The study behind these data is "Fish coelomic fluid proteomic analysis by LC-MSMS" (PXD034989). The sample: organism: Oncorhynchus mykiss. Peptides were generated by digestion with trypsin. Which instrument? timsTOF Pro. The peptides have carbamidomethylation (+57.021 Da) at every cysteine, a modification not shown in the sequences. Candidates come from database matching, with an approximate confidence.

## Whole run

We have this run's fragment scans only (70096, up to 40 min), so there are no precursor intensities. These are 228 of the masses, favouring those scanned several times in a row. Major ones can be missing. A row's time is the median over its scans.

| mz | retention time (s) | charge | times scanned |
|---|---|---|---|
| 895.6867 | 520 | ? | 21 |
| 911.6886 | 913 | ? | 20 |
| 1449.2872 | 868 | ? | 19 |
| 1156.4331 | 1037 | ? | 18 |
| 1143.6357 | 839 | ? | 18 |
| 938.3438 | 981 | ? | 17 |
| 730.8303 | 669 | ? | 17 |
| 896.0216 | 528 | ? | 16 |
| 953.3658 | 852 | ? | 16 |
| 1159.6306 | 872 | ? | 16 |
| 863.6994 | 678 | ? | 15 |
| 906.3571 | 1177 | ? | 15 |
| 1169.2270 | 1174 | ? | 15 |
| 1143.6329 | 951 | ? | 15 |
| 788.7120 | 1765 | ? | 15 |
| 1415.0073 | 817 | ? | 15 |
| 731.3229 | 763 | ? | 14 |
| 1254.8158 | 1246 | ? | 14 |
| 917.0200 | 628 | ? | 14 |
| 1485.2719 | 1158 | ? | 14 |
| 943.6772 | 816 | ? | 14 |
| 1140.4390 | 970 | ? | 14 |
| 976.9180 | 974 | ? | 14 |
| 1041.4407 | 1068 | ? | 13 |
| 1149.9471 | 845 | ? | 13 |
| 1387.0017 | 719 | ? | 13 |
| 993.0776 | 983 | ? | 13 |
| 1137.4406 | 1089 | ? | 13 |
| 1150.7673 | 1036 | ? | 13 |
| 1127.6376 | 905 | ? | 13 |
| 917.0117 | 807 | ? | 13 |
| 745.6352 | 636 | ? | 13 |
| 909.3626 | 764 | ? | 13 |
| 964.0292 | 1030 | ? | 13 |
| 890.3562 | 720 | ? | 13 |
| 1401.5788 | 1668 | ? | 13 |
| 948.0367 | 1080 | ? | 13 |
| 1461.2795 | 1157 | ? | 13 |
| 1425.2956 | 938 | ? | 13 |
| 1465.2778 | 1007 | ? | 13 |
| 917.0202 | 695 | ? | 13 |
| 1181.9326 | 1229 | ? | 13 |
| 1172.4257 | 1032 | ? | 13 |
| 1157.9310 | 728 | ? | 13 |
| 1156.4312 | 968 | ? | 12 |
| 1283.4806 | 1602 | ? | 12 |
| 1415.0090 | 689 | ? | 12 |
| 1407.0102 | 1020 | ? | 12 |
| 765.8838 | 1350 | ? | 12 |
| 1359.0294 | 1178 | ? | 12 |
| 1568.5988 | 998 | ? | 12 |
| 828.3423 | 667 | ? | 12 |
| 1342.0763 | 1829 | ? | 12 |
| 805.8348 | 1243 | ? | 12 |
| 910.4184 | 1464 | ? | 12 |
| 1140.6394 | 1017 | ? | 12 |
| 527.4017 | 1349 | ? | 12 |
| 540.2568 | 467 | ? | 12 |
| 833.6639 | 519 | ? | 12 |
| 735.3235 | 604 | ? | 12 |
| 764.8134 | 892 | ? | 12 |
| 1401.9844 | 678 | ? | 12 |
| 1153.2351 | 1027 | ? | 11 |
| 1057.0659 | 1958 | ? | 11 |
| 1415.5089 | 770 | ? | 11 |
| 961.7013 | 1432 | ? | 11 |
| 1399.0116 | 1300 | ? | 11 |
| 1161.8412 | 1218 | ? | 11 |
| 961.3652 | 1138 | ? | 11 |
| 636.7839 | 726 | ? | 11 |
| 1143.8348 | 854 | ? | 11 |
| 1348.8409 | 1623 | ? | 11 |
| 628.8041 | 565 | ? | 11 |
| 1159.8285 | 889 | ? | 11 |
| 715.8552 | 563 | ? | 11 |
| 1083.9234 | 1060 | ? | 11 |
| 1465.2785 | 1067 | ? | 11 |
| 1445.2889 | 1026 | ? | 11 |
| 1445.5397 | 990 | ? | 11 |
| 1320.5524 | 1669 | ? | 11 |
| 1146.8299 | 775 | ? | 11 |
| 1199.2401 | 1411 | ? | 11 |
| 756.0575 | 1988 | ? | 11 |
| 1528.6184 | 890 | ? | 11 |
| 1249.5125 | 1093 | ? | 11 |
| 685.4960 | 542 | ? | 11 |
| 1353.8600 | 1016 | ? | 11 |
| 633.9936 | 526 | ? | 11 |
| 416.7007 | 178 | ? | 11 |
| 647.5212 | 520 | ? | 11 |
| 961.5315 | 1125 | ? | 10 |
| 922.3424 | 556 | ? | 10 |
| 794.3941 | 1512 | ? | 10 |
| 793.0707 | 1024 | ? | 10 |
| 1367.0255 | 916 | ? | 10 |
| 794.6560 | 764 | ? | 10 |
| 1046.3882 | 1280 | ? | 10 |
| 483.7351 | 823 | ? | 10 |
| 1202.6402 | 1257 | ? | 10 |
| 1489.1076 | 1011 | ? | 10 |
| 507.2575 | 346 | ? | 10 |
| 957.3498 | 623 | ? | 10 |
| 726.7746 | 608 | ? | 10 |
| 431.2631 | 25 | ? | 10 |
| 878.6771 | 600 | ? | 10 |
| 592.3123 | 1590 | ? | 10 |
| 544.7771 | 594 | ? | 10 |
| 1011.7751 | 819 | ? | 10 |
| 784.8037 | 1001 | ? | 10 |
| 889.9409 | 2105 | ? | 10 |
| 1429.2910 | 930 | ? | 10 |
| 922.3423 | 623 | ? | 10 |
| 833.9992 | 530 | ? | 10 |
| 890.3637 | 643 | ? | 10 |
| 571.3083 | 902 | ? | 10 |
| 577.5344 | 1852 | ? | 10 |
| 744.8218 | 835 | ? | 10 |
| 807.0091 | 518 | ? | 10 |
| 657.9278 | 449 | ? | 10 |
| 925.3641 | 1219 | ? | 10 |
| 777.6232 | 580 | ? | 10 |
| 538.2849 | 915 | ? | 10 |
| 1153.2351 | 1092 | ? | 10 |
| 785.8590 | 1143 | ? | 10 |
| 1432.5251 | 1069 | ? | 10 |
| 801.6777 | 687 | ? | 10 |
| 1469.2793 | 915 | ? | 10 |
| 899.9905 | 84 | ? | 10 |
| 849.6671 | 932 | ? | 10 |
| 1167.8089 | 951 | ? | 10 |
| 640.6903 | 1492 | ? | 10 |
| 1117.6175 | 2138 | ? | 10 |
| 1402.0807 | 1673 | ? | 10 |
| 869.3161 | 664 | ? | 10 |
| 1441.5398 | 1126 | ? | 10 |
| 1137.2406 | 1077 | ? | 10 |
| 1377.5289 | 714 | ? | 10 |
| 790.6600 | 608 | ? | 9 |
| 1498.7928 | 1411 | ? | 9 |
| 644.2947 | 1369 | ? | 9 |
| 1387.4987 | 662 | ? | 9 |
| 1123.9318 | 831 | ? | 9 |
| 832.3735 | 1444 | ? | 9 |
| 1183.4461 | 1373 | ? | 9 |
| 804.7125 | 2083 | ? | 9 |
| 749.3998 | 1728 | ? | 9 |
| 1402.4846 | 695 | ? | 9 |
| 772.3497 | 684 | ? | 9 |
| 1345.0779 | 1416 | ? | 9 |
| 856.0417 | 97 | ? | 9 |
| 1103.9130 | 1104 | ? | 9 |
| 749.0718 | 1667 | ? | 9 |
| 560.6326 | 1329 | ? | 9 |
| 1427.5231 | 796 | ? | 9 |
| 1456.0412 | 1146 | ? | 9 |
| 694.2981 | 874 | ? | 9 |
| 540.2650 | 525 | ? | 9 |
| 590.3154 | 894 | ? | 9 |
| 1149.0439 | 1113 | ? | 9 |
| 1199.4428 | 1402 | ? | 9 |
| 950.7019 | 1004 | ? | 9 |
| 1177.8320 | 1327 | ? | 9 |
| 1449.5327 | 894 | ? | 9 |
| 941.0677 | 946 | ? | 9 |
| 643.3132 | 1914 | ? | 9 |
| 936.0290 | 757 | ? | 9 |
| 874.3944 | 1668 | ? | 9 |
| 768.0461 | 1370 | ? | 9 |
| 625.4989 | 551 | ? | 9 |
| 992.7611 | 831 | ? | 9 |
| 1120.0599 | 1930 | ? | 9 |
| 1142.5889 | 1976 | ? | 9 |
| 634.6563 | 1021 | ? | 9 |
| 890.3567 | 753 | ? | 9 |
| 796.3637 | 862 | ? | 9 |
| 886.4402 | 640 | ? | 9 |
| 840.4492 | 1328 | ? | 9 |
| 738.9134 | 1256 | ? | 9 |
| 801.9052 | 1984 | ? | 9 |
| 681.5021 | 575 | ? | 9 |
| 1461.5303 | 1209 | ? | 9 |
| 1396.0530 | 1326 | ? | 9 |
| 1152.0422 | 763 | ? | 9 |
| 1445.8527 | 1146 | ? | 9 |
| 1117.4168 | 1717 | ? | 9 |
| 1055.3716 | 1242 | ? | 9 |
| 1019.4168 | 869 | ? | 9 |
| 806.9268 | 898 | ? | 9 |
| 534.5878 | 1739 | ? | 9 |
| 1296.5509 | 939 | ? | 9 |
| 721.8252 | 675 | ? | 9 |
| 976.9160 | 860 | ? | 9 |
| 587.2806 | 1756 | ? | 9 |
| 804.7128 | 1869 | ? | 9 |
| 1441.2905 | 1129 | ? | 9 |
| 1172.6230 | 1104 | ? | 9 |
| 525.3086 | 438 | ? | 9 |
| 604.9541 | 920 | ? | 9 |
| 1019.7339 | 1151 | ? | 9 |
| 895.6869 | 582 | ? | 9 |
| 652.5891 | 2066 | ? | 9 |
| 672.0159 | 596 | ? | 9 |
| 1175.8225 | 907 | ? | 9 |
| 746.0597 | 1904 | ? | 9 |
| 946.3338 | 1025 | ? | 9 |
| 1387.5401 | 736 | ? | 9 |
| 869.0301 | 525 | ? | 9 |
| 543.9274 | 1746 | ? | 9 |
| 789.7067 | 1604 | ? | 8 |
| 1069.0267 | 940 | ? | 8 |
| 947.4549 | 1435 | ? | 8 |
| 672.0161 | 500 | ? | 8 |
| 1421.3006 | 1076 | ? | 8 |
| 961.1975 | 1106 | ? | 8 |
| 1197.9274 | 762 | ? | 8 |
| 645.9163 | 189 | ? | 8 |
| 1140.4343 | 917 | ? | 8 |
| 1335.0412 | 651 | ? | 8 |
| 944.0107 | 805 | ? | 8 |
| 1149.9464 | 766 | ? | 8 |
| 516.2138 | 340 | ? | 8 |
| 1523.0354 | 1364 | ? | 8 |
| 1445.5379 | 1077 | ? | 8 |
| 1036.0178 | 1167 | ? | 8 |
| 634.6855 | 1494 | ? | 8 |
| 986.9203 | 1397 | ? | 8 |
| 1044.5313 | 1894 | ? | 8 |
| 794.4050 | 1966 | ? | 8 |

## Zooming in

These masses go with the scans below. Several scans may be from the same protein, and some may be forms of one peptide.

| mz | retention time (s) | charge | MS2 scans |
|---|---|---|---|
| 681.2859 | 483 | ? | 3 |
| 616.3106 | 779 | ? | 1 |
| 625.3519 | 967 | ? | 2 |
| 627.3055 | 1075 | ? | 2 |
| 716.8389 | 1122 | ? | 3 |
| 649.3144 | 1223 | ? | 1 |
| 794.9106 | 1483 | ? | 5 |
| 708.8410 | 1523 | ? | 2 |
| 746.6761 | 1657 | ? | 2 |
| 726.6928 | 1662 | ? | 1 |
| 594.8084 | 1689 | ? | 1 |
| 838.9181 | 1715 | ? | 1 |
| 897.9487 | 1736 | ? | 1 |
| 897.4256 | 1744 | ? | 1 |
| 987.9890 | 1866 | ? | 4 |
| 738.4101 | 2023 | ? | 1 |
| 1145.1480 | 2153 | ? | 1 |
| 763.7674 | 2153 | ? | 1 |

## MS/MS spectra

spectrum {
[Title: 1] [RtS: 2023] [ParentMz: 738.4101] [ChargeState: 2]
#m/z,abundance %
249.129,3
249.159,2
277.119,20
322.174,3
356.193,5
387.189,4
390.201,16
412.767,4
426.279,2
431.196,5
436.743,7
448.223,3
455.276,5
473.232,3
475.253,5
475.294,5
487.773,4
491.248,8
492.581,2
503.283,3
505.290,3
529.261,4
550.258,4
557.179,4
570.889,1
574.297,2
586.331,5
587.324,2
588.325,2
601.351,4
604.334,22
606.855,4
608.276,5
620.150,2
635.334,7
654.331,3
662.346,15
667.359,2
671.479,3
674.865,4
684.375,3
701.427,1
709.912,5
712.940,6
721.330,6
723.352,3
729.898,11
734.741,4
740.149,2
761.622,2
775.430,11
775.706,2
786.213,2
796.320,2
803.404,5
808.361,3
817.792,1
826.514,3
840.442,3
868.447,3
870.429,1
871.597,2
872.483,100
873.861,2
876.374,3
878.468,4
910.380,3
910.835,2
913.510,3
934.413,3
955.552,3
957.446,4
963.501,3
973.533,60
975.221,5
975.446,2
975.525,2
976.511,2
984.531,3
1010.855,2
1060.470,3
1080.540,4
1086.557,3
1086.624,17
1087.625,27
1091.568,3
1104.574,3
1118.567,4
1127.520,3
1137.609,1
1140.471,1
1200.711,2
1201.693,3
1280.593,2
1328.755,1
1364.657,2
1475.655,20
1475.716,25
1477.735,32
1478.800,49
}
Proposed sequence: FEIITPILTSGER 0.99
From: Vitellogenin domain-containing protein (LOC110529382, A0A8C7PBK7, Oncorhynchus mykiss)
Explained peaks:
b2 277.119
b3 390.201
y4-NH3 431.196
y8^2 436.743
y4 448.223
a4 475.294
b4 503.283
b5-H2O 586.331
b5 604.334
y6 662.346
prec-NH3^2 729.898
y7 775.430
y8 872.483
y9 973.533
y10 1086.624
y12 1328.755

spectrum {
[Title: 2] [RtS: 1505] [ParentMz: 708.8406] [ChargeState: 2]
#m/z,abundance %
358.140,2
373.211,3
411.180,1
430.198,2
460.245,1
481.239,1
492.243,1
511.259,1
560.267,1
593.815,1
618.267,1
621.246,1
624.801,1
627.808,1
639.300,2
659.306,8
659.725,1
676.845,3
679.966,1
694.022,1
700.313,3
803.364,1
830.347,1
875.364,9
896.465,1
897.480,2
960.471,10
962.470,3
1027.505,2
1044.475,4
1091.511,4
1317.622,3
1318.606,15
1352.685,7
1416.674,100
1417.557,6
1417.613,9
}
Proposed sequence: VPEMPEM(ox)TLPEK 0.90
From: Vitellogenin domain-containing protein (LOC110529382, A0A8C7PBK7, Oncorhynchus mykiss)
Explained peaks:
y3 373.211
y11^2 659.306
prec-CH4SO^2 676.845
b7 830.347
y8 960.471
b9 1044.475
y9 1091.511
y11 1317.622
prec 1416.674

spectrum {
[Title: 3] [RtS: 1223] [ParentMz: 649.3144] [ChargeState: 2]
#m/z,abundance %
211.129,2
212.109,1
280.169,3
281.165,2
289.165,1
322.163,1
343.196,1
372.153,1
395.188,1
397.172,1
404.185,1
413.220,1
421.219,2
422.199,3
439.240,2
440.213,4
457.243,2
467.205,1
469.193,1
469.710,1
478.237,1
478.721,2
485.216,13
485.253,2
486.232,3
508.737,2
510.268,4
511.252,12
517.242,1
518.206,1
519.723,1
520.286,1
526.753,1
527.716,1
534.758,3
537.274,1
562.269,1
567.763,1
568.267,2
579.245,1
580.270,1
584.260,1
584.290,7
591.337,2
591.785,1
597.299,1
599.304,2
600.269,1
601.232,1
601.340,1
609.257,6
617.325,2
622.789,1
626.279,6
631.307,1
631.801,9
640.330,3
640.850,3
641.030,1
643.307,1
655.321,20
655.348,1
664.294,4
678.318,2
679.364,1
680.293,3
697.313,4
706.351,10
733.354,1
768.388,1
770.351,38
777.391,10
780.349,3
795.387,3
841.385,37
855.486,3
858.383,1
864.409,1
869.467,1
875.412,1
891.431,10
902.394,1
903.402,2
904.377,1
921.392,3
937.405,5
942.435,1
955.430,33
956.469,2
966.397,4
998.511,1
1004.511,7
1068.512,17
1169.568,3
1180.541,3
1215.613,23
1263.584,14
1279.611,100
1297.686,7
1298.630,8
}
Proposed sequence: QTLNADAVM(ox)YR 0.99
From: Vitellogenin domain-containing protein (LOC110529382, A0A8C7PBK7, Oncorhynchus mykiss)
Explained peaks:
b3 343.196
int. NADA 372.153
y3-CH4SO 421.219
b4-NH3 440.213
b4 457.243
y3-H2O 467.205
y8-NH3^2 469.710
y3 485.216
b5-H2O 510.268
b5-NH3 511.252
y4-CH4SO 520.286
y9^2 534.758
y4 584.290
b6-NH3 626.279
b6 643.307
y5 655.321
b7-NH3 697.313
y6-CH4SO 706.351
y6 770.351
y7-CH4SO 777.391
b8-H2O 795.387
y7 841.385
y8-CH4SO 891.431
y8-H2O 937.405
b9-H2O 942.435
y8 955.430
y9-CH4SO 1004.511
y9 1068.512
y10 1169.568

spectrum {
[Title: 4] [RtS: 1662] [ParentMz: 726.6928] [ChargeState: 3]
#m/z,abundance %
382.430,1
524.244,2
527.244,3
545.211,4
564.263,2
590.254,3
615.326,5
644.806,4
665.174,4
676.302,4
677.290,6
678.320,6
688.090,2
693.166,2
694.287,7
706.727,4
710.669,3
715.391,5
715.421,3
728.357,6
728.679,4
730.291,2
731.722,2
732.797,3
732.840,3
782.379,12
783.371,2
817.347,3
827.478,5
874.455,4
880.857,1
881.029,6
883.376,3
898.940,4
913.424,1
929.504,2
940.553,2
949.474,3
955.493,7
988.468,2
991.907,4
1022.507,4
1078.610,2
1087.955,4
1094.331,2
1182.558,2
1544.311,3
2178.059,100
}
Proposed sequence: HMISGACTENHILVPFSHK 0.90
From: Vitellogenin domain-containing protein (LOC110529382, A0A8C7PBK7, Oncorhynchus mykiss)
Explained peaks:
y5 615.326
b12^2 676.302
b13^2 732.840
b14^2 782.379
y7 827.478
y16^2 898.940
y8 940.553
y17^2 955.493
prec 2178.059

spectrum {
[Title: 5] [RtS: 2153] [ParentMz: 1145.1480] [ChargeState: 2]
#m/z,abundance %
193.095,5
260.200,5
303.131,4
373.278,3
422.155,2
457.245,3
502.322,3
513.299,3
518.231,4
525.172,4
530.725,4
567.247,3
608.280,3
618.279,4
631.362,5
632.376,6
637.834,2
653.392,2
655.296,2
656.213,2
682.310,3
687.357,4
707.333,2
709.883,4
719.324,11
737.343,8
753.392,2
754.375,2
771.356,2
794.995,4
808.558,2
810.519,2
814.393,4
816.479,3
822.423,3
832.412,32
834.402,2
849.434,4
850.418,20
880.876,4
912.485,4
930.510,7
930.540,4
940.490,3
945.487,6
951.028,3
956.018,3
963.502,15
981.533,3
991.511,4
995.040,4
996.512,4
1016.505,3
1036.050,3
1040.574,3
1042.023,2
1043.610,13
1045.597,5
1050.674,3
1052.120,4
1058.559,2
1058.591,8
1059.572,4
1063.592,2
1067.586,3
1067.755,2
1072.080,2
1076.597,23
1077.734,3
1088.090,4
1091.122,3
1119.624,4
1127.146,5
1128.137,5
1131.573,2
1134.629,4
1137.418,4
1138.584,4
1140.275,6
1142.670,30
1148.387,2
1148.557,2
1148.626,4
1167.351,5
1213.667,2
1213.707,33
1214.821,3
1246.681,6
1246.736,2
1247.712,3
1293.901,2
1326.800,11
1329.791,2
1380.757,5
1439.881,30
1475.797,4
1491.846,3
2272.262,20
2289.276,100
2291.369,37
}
Proposed sequence: EYELTTIIIAVIDAIEELIK 0.99
From: Vitellogenin domain-containing protein (LOC110529382, A0A8C7PBK7, Oncorhynchus mykiss)
Explained peaks:
y2 260.200
y3 373.278
b3 422.155
y4 502.322
b5-H2O 618.279
y5 631.362
b6-H2O 719.324
b6 737.343
a7 822.423
b7-H2O 832.412
b7 850.418
y8 930.510
b8-H2O 945.487
b8 963.502
y9 1043.610
b9-H2O 1058.591
b9 1076.597
y10 1142.670
y11 1213.707
b11 1246.681
y12 1326.800
y13 1439.881
prec 2289.276

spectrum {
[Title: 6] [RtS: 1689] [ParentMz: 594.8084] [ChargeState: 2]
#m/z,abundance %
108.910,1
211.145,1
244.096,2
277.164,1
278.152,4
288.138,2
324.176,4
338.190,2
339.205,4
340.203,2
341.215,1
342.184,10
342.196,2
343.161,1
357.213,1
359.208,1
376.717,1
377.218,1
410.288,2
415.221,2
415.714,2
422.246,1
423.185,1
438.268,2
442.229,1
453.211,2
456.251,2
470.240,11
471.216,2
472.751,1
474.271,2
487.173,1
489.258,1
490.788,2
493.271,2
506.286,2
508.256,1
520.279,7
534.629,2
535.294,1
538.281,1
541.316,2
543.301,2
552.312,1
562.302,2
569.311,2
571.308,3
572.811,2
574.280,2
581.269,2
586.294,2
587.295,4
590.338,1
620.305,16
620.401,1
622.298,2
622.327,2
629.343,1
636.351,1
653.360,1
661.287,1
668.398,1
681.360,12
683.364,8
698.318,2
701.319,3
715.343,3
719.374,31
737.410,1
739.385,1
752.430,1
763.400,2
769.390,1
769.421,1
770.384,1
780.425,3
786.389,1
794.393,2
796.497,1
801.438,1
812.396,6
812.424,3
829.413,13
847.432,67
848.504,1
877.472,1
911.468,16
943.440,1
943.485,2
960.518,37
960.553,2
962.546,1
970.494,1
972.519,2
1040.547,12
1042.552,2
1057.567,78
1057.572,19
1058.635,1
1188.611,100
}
Proposed sequence: MPLQVNEVMK 0.99
From: Vitellogenin domain-containing protein (LOC110529382, A0A8C7PBK7, Oncorhynchus mykiss)
Explained peaks:
int. PL 211.145
y2 278.152
b3-H2O 324.176
int. PLQ 339.205
b3 342.184
int. VNE 343.161
y3-H2O 359.208
y3 377.218
y7-H2O^2 415.221
y7-NH3^2 415.714
int. PLQV 438.268
int. VNEV 442.229
b4-NH3 453.211
b4 470.240
int. QVNE 471.216
y9-H2O^2 520.279
a5 541.316
int. PLQVN 552.312
b5 569.311
prec-NH3^2 586.294
y5 620.305
int. PLQVNE 681.360
b6 683.364
y6 719.374
b7-H2O 794.393
b7 812.396
y7-H2O 829.413
y7 847.432
b8 911.468
y8-NH3 943.485
y8 960.518
y9-NH3 1040.547
y9 1057.572
prec 1188.611

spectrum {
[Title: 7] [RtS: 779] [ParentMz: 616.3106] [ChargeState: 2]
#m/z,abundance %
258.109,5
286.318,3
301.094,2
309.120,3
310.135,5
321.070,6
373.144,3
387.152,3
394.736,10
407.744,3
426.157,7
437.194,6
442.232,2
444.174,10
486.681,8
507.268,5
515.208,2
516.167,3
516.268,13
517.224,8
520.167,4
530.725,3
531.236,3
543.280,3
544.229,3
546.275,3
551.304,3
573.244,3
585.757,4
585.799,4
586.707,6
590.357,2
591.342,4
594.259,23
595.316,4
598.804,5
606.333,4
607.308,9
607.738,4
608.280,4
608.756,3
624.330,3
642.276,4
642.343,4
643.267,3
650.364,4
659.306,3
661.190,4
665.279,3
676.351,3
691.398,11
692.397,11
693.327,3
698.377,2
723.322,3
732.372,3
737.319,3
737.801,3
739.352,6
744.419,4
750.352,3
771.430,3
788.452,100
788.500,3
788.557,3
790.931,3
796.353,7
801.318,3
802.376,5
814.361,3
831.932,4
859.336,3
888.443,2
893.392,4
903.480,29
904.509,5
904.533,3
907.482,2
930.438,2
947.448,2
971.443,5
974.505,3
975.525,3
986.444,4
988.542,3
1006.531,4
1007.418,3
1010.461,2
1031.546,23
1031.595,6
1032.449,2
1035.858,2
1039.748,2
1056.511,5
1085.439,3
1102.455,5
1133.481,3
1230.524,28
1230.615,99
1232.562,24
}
Proposed sequence: AEGADPTATATVK 0.99
From: Vitellogenin domain-containing protein (LOC110529382, A0A8C7PBK7, Oncorhynchus mykiss)
Explained peaks:
b3 258.109
int. PTATA 442.232
b5 444.174
y11-H2O^2 507.268
y11^2 516.268
int. PTATAT 543.280
y6 590.357
prec-H2O^2 607.308
b7 642.276
y7 691.398
y8-NH3 771.430
y8 788.452
b9-H2O 796.353
b9 814.361
y9 903.480
b11 986.444
y11 1031.546

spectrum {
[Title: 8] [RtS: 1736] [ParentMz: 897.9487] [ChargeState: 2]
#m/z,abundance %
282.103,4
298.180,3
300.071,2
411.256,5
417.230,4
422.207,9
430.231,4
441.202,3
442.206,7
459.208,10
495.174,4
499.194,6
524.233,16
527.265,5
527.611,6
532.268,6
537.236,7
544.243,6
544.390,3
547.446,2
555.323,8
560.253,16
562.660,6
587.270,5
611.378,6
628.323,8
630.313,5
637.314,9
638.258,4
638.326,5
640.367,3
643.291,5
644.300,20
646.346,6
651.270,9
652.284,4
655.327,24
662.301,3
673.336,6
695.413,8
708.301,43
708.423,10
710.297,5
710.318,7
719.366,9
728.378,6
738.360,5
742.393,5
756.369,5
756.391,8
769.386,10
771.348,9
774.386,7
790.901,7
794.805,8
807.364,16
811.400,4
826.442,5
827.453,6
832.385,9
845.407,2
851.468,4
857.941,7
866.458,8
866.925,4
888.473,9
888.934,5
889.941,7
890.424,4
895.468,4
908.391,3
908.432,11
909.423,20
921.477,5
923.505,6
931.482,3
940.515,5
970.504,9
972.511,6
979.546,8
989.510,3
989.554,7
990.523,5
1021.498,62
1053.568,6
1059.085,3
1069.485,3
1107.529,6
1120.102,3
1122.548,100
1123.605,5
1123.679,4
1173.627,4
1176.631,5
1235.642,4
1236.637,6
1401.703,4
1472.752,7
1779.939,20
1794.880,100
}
Proposed sequence: LEDTTITLTVGNDGAM(ox)K 0.99
From: Vitellogenin domain-containing protein (LOC110529382, A0A8C7PBK7, Oncorhynchus mykiss)
Explained peaks:
y4 422.207
b4-H2O 441.202
b4 459.208
y5 537.236
b5 560.253
y7-CH4SO 644.300
y6 651.270
b6-H2O 655.327
b6 673.336
y7 708.301
y14^2 719.366
b7-H2O 756.369
b7 774.386
y8 807.364
y16-H2O^2 832.385
prec-H2O^2 888.934
b9-H2O 970.504
y10 1021.498
y11 1122.548
y12 1235.642
prec 1794.880

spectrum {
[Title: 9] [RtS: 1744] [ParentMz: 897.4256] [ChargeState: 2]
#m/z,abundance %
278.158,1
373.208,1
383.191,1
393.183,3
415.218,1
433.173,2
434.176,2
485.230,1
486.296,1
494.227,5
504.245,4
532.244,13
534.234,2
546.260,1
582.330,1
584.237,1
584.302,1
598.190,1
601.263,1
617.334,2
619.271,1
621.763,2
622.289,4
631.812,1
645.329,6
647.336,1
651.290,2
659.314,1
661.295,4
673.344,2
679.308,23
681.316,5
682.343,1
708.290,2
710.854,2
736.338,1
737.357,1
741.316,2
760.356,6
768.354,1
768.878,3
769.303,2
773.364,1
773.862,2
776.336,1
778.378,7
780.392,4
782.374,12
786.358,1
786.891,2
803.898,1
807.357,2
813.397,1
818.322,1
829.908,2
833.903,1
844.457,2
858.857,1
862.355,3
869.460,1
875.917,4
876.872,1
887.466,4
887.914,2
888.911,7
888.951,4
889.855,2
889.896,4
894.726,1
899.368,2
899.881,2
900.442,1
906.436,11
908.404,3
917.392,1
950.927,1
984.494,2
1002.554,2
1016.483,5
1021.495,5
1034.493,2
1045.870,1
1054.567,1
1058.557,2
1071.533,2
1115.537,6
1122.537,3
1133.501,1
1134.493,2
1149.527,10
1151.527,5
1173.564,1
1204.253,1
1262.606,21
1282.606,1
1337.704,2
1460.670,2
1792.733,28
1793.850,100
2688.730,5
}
Proposed sequence: MVSDVLDQQVGQTDMK 0.99
From: Vitellogenin domain-containing protein (LOC110529382, A0A8C7PBK7, Oncorhynchus mykiss)
Explained peaks:
y2 278.158
y3 393.183
int. SDVL 415.218
b4 433.173
y4 494.227
b5 532.244
a6 617.334
y5 622.289
y11^2 631.812
b6 645.329
y6-H2O 661.295
y6 679.308
b7 760.356
y14-H2O^2 773.364
y14-NH3^2 773.862
y7 778.378
y14^2 782.374
prec-NH3^2 888.911
y8 906.436
b9 1016.483
y9 1034.493
b10 1115.537
y10 1149.527
y11 1262.606
b12-H2O 1282.606
prec 1793.850

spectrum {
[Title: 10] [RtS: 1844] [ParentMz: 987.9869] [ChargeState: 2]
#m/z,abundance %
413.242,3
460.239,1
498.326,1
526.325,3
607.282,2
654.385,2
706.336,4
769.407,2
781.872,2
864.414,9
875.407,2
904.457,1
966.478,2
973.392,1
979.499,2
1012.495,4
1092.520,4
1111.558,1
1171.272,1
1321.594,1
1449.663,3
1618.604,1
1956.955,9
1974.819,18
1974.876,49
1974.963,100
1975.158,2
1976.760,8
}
Proposed sequence: ILDALQDNEVGTVM(ox)DPTK 0.99
From: Vitellogenin domain-containing protein (LOC110529382, A0A8C7PBK7, Oncorhynchus mykiss)
Explained peaks:
b4 413.242
y4 460.239
a5 498.326
b5 526.325
y5 607.282
b6 654.385
y6 706.336
b7 769.407
y14^2 781.872
y8 864.414
b9 1012.495
y10 1092.520
b10 1111.558
y12 1321.594
y13 1449.663
prec 1974.963

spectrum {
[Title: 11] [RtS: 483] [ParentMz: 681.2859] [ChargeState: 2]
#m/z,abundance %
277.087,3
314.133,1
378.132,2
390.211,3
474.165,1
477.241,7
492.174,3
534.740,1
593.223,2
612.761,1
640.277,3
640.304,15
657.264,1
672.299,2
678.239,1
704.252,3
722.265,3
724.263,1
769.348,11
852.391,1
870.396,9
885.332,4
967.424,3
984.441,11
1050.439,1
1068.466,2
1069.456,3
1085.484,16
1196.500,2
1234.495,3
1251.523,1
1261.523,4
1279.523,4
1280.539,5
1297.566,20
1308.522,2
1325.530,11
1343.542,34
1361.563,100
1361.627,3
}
Proposed sequence: M(ox)ETNTEYSTNR 0.99
From: Vitellogenin domain-containing protein (LOC110529382, A0A8C7PBK7, Oncorhynchus mykiss)
Explained peaks:
b2 277.087
b3-CH4SO 314.133
b3 378.132
y3 390.211
b4-H2O 474.165
y4 477.241
b4 492.174
b5 593.223
y5 640.304
b6-H2O 704.252
b6 722.265
y6 769.348
y7-H2O 852.391
y7 870.396
b7 885.332
y8 984.441
y9-NH3 1068.466
y9 1085.484
prec 1361.563

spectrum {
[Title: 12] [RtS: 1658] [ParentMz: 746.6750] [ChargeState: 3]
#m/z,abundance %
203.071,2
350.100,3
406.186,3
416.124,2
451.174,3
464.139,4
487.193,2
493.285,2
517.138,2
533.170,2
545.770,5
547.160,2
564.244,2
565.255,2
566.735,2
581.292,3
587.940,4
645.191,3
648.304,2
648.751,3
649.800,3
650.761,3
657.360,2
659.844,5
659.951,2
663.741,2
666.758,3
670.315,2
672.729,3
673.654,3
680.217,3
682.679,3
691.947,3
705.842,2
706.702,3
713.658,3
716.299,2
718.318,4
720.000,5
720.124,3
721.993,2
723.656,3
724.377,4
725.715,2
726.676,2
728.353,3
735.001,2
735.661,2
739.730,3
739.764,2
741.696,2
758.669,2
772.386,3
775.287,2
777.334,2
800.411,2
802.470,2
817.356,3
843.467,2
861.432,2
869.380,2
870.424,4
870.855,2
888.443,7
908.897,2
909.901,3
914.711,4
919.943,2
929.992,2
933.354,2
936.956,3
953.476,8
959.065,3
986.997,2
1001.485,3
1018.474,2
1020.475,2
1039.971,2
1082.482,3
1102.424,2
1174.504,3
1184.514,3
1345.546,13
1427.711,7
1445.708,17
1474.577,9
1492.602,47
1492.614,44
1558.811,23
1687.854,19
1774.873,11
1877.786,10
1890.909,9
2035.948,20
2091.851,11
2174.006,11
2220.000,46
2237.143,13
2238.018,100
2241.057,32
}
Proposed sequence: SDM(ox)NSEIQNIHPYAEAFQK 0.99
From: Vitellogenin domain-containing protein (LOC110529382, A0A8C7PBK7, Oncorhynchus mykiss)
Explained peaks:
b3 350.100
b4 464.139
y4 493.285
b5-H2O 533.170
y9^2 545.770
b6 680.217
b7-H2O 775.287
b16^2 908.897
y8 953.476
y17^2 1018.474
y12-H2O 1427.711
y12 1445.708
y13 1558.811
y14 1687.854
y15 1774.873
y17 2035.948
prec 2238.018

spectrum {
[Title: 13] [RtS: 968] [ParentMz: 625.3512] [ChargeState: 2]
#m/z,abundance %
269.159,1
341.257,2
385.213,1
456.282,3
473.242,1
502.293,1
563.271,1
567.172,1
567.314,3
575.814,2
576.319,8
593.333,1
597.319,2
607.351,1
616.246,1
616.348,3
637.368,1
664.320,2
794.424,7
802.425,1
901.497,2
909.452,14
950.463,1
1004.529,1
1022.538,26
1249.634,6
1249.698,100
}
Proposed sequence: VKLDGTSSLTTK 0.90
From: Vitellogenin domain-containing protein (LOC110529382, A0A8C7PBK7, Oncorhynchus mykiss)
Explained peaks:
b3 341.257
b4 456.282
y11^2 575.814
b6-NH3 597.319
prec-H2O^2 616.348
y8 794.424
b9 901.497
y9 909.452
y10-H2O 1004.529
y10 1022.538
prec 1249.698

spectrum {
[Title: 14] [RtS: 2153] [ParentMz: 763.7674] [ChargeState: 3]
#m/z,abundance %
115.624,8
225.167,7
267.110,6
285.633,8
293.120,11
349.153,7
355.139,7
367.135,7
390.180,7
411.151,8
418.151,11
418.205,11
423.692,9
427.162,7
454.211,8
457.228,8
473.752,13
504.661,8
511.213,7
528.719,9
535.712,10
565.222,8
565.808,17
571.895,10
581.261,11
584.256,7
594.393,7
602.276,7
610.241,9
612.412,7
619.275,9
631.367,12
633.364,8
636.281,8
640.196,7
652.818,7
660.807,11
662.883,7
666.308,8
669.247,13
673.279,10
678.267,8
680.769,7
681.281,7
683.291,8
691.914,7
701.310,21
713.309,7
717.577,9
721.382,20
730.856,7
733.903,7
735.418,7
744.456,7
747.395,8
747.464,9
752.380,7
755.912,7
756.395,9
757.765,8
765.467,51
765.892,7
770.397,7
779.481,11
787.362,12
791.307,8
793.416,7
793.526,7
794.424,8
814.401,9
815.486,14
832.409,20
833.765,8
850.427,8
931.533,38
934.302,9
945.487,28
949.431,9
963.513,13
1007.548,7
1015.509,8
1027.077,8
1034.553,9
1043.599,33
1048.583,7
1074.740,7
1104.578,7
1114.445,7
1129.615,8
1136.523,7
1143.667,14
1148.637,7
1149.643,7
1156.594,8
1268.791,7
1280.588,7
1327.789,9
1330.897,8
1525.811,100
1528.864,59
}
Same neutral mass as scan 5, at another charge and at about the same time. Shared peaks include scan 5's b7, b8, y5 and y9.
Proposed sequence: EYELTTIIIAVIDAIEELIK 0.90
From: Vitellogenin domain-containing protein (LOC110529382, A0A8C7PBK7, Oncorhynchus mykiss)
Explained peaks:
y5 631.367
b5 636.281
y6 744.456
prec-H2O^3 757.765
y7 815.486
b7-H2O 832.409
b7 850.427
b8-H2O 945.487
b8 963.513
y9 1043.599
b10-H2O 1129.615

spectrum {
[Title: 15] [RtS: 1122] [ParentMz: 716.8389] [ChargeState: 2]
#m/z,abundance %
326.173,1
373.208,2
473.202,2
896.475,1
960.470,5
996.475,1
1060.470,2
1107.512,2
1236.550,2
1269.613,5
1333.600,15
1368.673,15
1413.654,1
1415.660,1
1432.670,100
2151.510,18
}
Relative to scan 2, this peptide measures about 16.00 Da heavier. The peaks in common include that scan's y3 and y8. Shifted by that mass: scan 2's b9 to 1060.470, y9 to 1107.512, y11 to 1333.600.
Proposed sequence: VPEM(ox)PEM(ox)TLPEK 0.90
From: Vitellogenin domain-containing protein (LOC110529382, A0A8C7PBK7, Oncorhynchus mykiss)
Explained peaks:
b3 326.173
y3 373.208
b4 473.202
y8-CH4SO 896.475
y8 960.470
b9-CH4SO 996.475
b9 1060.470
y9 1107.512
y10 1236.550
y11 1333.600
prec 1432.670

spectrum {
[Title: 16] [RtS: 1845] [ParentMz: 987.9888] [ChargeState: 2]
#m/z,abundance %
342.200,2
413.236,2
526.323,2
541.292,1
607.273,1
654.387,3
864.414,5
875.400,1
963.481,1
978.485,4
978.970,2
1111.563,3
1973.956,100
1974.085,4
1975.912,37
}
The same precursor as scan 10 and at about the same time. Recurring here: that scan's b4, b5, b6, b10, y5 and y8.
Proposed sequence: ILDALQDNEVGTVM(ox)DPTK 0.90
From: Vitellogenin domain-containing protein (LOC110529382, A0A8C7PBK7, Oncorhynchus mykiss)
Explained peaks:
b3 342.200
b4 413.236
b5 526.323
y5 607.273
b6 654.387
y8 864.414
y9 963.481
prec-H2O^2 978.970
b10 1111.563

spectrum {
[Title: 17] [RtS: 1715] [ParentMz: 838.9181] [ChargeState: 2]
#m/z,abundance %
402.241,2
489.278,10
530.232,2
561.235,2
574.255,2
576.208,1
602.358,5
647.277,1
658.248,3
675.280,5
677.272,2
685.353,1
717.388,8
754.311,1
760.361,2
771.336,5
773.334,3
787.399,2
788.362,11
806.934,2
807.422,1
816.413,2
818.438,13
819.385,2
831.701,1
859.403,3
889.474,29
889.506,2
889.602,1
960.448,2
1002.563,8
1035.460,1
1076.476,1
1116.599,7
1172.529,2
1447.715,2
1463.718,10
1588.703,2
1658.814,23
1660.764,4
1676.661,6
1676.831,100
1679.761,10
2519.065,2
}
Proposed sequence: VNAM(ox)ENIATDISLNR 0.99
From: Vitellogenin domain-containing protein (LOC110529382, A0A8C7PBK7, Oncorhynchus mykiss)
Explained peaks:
y3 402.241
y4 489.278
b5 561.235
y5 602.358
b6-NH3 658.248
b6 675.280
y6 717.388
b7-NH3 771.336
b7 788.362
y7 818.438
b8 859.403
y8 889.474
b9 960.448
y9 1002.563
y10 1116.599
y13 1463.718
prec 1676.831

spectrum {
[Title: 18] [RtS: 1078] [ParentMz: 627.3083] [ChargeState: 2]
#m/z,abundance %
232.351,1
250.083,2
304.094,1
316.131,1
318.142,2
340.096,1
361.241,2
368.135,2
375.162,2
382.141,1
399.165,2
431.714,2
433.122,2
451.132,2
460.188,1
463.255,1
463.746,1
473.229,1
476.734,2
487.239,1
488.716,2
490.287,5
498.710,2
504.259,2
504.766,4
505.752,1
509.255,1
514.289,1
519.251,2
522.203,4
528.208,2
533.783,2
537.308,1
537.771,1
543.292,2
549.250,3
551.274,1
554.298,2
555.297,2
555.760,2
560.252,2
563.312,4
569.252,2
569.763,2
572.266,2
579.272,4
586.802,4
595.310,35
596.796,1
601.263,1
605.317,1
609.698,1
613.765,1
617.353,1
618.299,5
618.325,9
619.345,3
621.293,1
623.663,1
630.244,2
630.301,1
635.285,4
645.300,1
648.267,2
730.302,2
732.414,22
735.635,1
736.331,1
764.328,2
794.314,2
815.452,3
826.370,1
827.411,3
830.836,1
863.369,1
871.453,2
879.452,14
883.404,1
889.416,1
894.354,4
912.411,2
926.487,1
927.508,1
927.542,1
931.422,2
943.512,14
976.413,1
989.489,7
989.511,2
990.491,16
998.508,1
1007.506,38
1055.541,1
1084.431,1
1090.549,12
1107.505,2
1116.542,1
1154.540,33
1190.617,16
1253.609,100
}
Proposed sequence: VM(ox)QM(ox)LEETIK 0.99
From: Vitellogenin domain-containing protein (LOC110529382, A0A8C7PBK7, Oncorhynchus mykiss)
Explained peaks:
y3 361.241
b3 375.162
y7-NH3^2 431.714
y4 490.287
y8^2 504.259
b4 522.203
y9-NH3^2 569.252
prec-CH4SO^2 595.310
prec-H2O^2 618.299
b5 635.285
y6 732.414
a6 736.331
b6 764.328
y7-CH4SO 815.452
y7 879.452
y8-CH4SO 943.512
b8-H2O 976.413
y8-H2O 989.489
y8-NH3 990.491
y8 1007.506
y9-CH4SO 1090.549
b9 1107.505
y9 1154.540
prec 1253.609

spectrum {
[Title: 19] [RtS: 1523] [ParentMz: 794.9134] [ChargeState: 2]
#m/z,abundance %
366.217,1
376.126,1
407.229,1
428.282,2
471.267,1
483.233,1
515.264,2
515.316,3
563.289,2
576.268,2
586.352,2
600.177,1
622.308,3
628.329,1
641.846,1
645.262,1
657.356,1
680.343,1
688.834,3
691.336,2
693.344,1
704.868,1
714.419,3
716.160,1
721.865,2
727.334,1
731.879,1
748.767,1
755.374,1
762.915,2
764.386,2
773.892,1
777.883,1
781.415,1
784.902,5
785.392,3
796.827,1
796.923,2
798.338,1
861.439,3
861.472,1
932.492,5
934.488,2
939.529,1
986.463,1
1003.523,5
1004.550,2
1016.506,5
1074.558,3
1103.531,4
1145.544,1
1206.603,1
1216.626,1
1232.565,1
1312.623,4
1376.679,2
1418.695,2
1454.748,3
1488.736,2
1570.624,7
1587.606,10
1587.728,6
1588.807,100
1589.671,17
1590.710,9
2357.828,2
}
Proposed sequence: VIGNMAAAM(ox)GAASPALK 0.90
From: Vitellogenin domain-containing protein (LOC110529382, A0A8C7PBK7, Oncorhynchus mykiss)
Explained peaks:
b4-H2O 366.217
y4 428.282
b5 515.264
y5 515.316
y6 586.352
y15^2 688.834
y8 714.419
prec-CH4SO^2 762.915
y9 861.439
y10 932.492
y11-CH4SO 939.529
b11-NH3 986.463
y11 1003.523
y12 1074.558
b15-NH3 1312.623
y15 1376.679
prec 1588.807

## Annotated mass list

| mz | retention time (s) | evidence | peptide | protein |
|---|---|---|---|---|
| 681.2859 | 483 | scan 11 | M(ox)ETNTEYSTNR | Vitellogenin domain-containing protein (A0A8C7PBK7) |
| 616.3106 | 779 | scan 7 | AEGADPTATATVK | Vitellogenin domain-containing protein (A0A8C7PBK7) |
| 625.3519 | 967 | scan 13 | VKLDGTSSLTTK | Vitellogenin domain-containing protein (A0A8C7PBK7) |
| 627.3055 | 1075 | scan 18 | VM(ox)QM(ox)LEETIK | Vitellogenin domain-containing protein (A0A8C7PBK7) |
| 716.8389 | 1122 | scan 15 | VPEM(ox)PEM(ox)TLPEK | Vitellogenin domain-containing protein (A0A8C7PBK7) |
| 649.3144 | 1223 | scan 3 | QTLNADAVM(ox)YR | Vitellogenin domain-containing protein (A0A8C7PBK7) |
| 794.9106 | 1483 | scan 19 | VIGNMAAAM(ox)GAASPALK | Vitellogenin domain-containing protein (A0A8C7PBK7) |
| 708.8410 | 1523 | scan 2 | VPEMPEM(ox)TLPEK | Vitellogenin domain-containing protein (A0A8C7PBK7) |
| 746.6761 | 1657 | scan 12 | SDM(ox)NSEIQNIHPYAEAFQK | Vitellogenin domain-containing protein (A0A8C7PBK7) |
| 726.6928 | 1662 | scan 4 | HMISGACTENHILVPFSHK | Vitellogenin domain-containing protein (A0A8C7PBK7) |
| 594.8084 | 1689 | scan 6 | MPLQVNEVMK | Vitellogenin domain-containing protein (A0A8C7PBK7) |
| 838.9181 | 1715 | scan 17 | VNAM(ox)ENIATDISLNR | Vitellogenin domain-containing protein (A0A8C7PBK7) |
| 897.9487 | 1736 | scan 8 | LEDTTITLTVGNDGAM(ox)K | Vitellogenin domain-containing protein (A0A8C7PBK7) |
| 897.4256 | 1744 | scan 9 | MVSDVLDQQVGQTDMK | Vitellogenin domain-containing protein (A0A8C7PBK7) |
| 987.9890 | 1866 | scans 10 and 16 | ILDALQDNEVGTVM(ox)DPTK | Vitellogenin domain-containing protein (A0A8C7PBK7) |
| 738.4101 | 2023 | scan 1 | FEIITPILTSGER | Vitellogenin domain-containing protein (A0A8C7PBK7) |
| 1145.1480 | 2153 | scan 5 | EYELTTIIIAVIDAIEELIK | Vitellogenin domain-containing protein (A0A8C7PBK7) |
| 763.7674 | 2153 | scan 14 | EYELTTIIIAVIDAIEELIK | Vitellogenin domain-containing protein (A0A8C7PBK7) |

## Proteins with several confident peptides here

- Scans 1, 2, 3, 4, 5, 6, 7, 8, 9, 10, 11, 12, 13, 14, 15, 16, 17, 18 and 19: 16 peptides of Vitellogenin domain-containing protein (LOC110529382, A0A8C7PBK7, Oncorhynchus mykiss). These scans cover residues 171-185, 233-251, 466-482, 590-607, 687-696, 1006-1018, 1145-1179, 1210-1221, 1554-1564, 2078-2097, 2251-2260, 2747-2763, 2801-2811, 3059-3070 and 3521-3533 of its 3656 residues.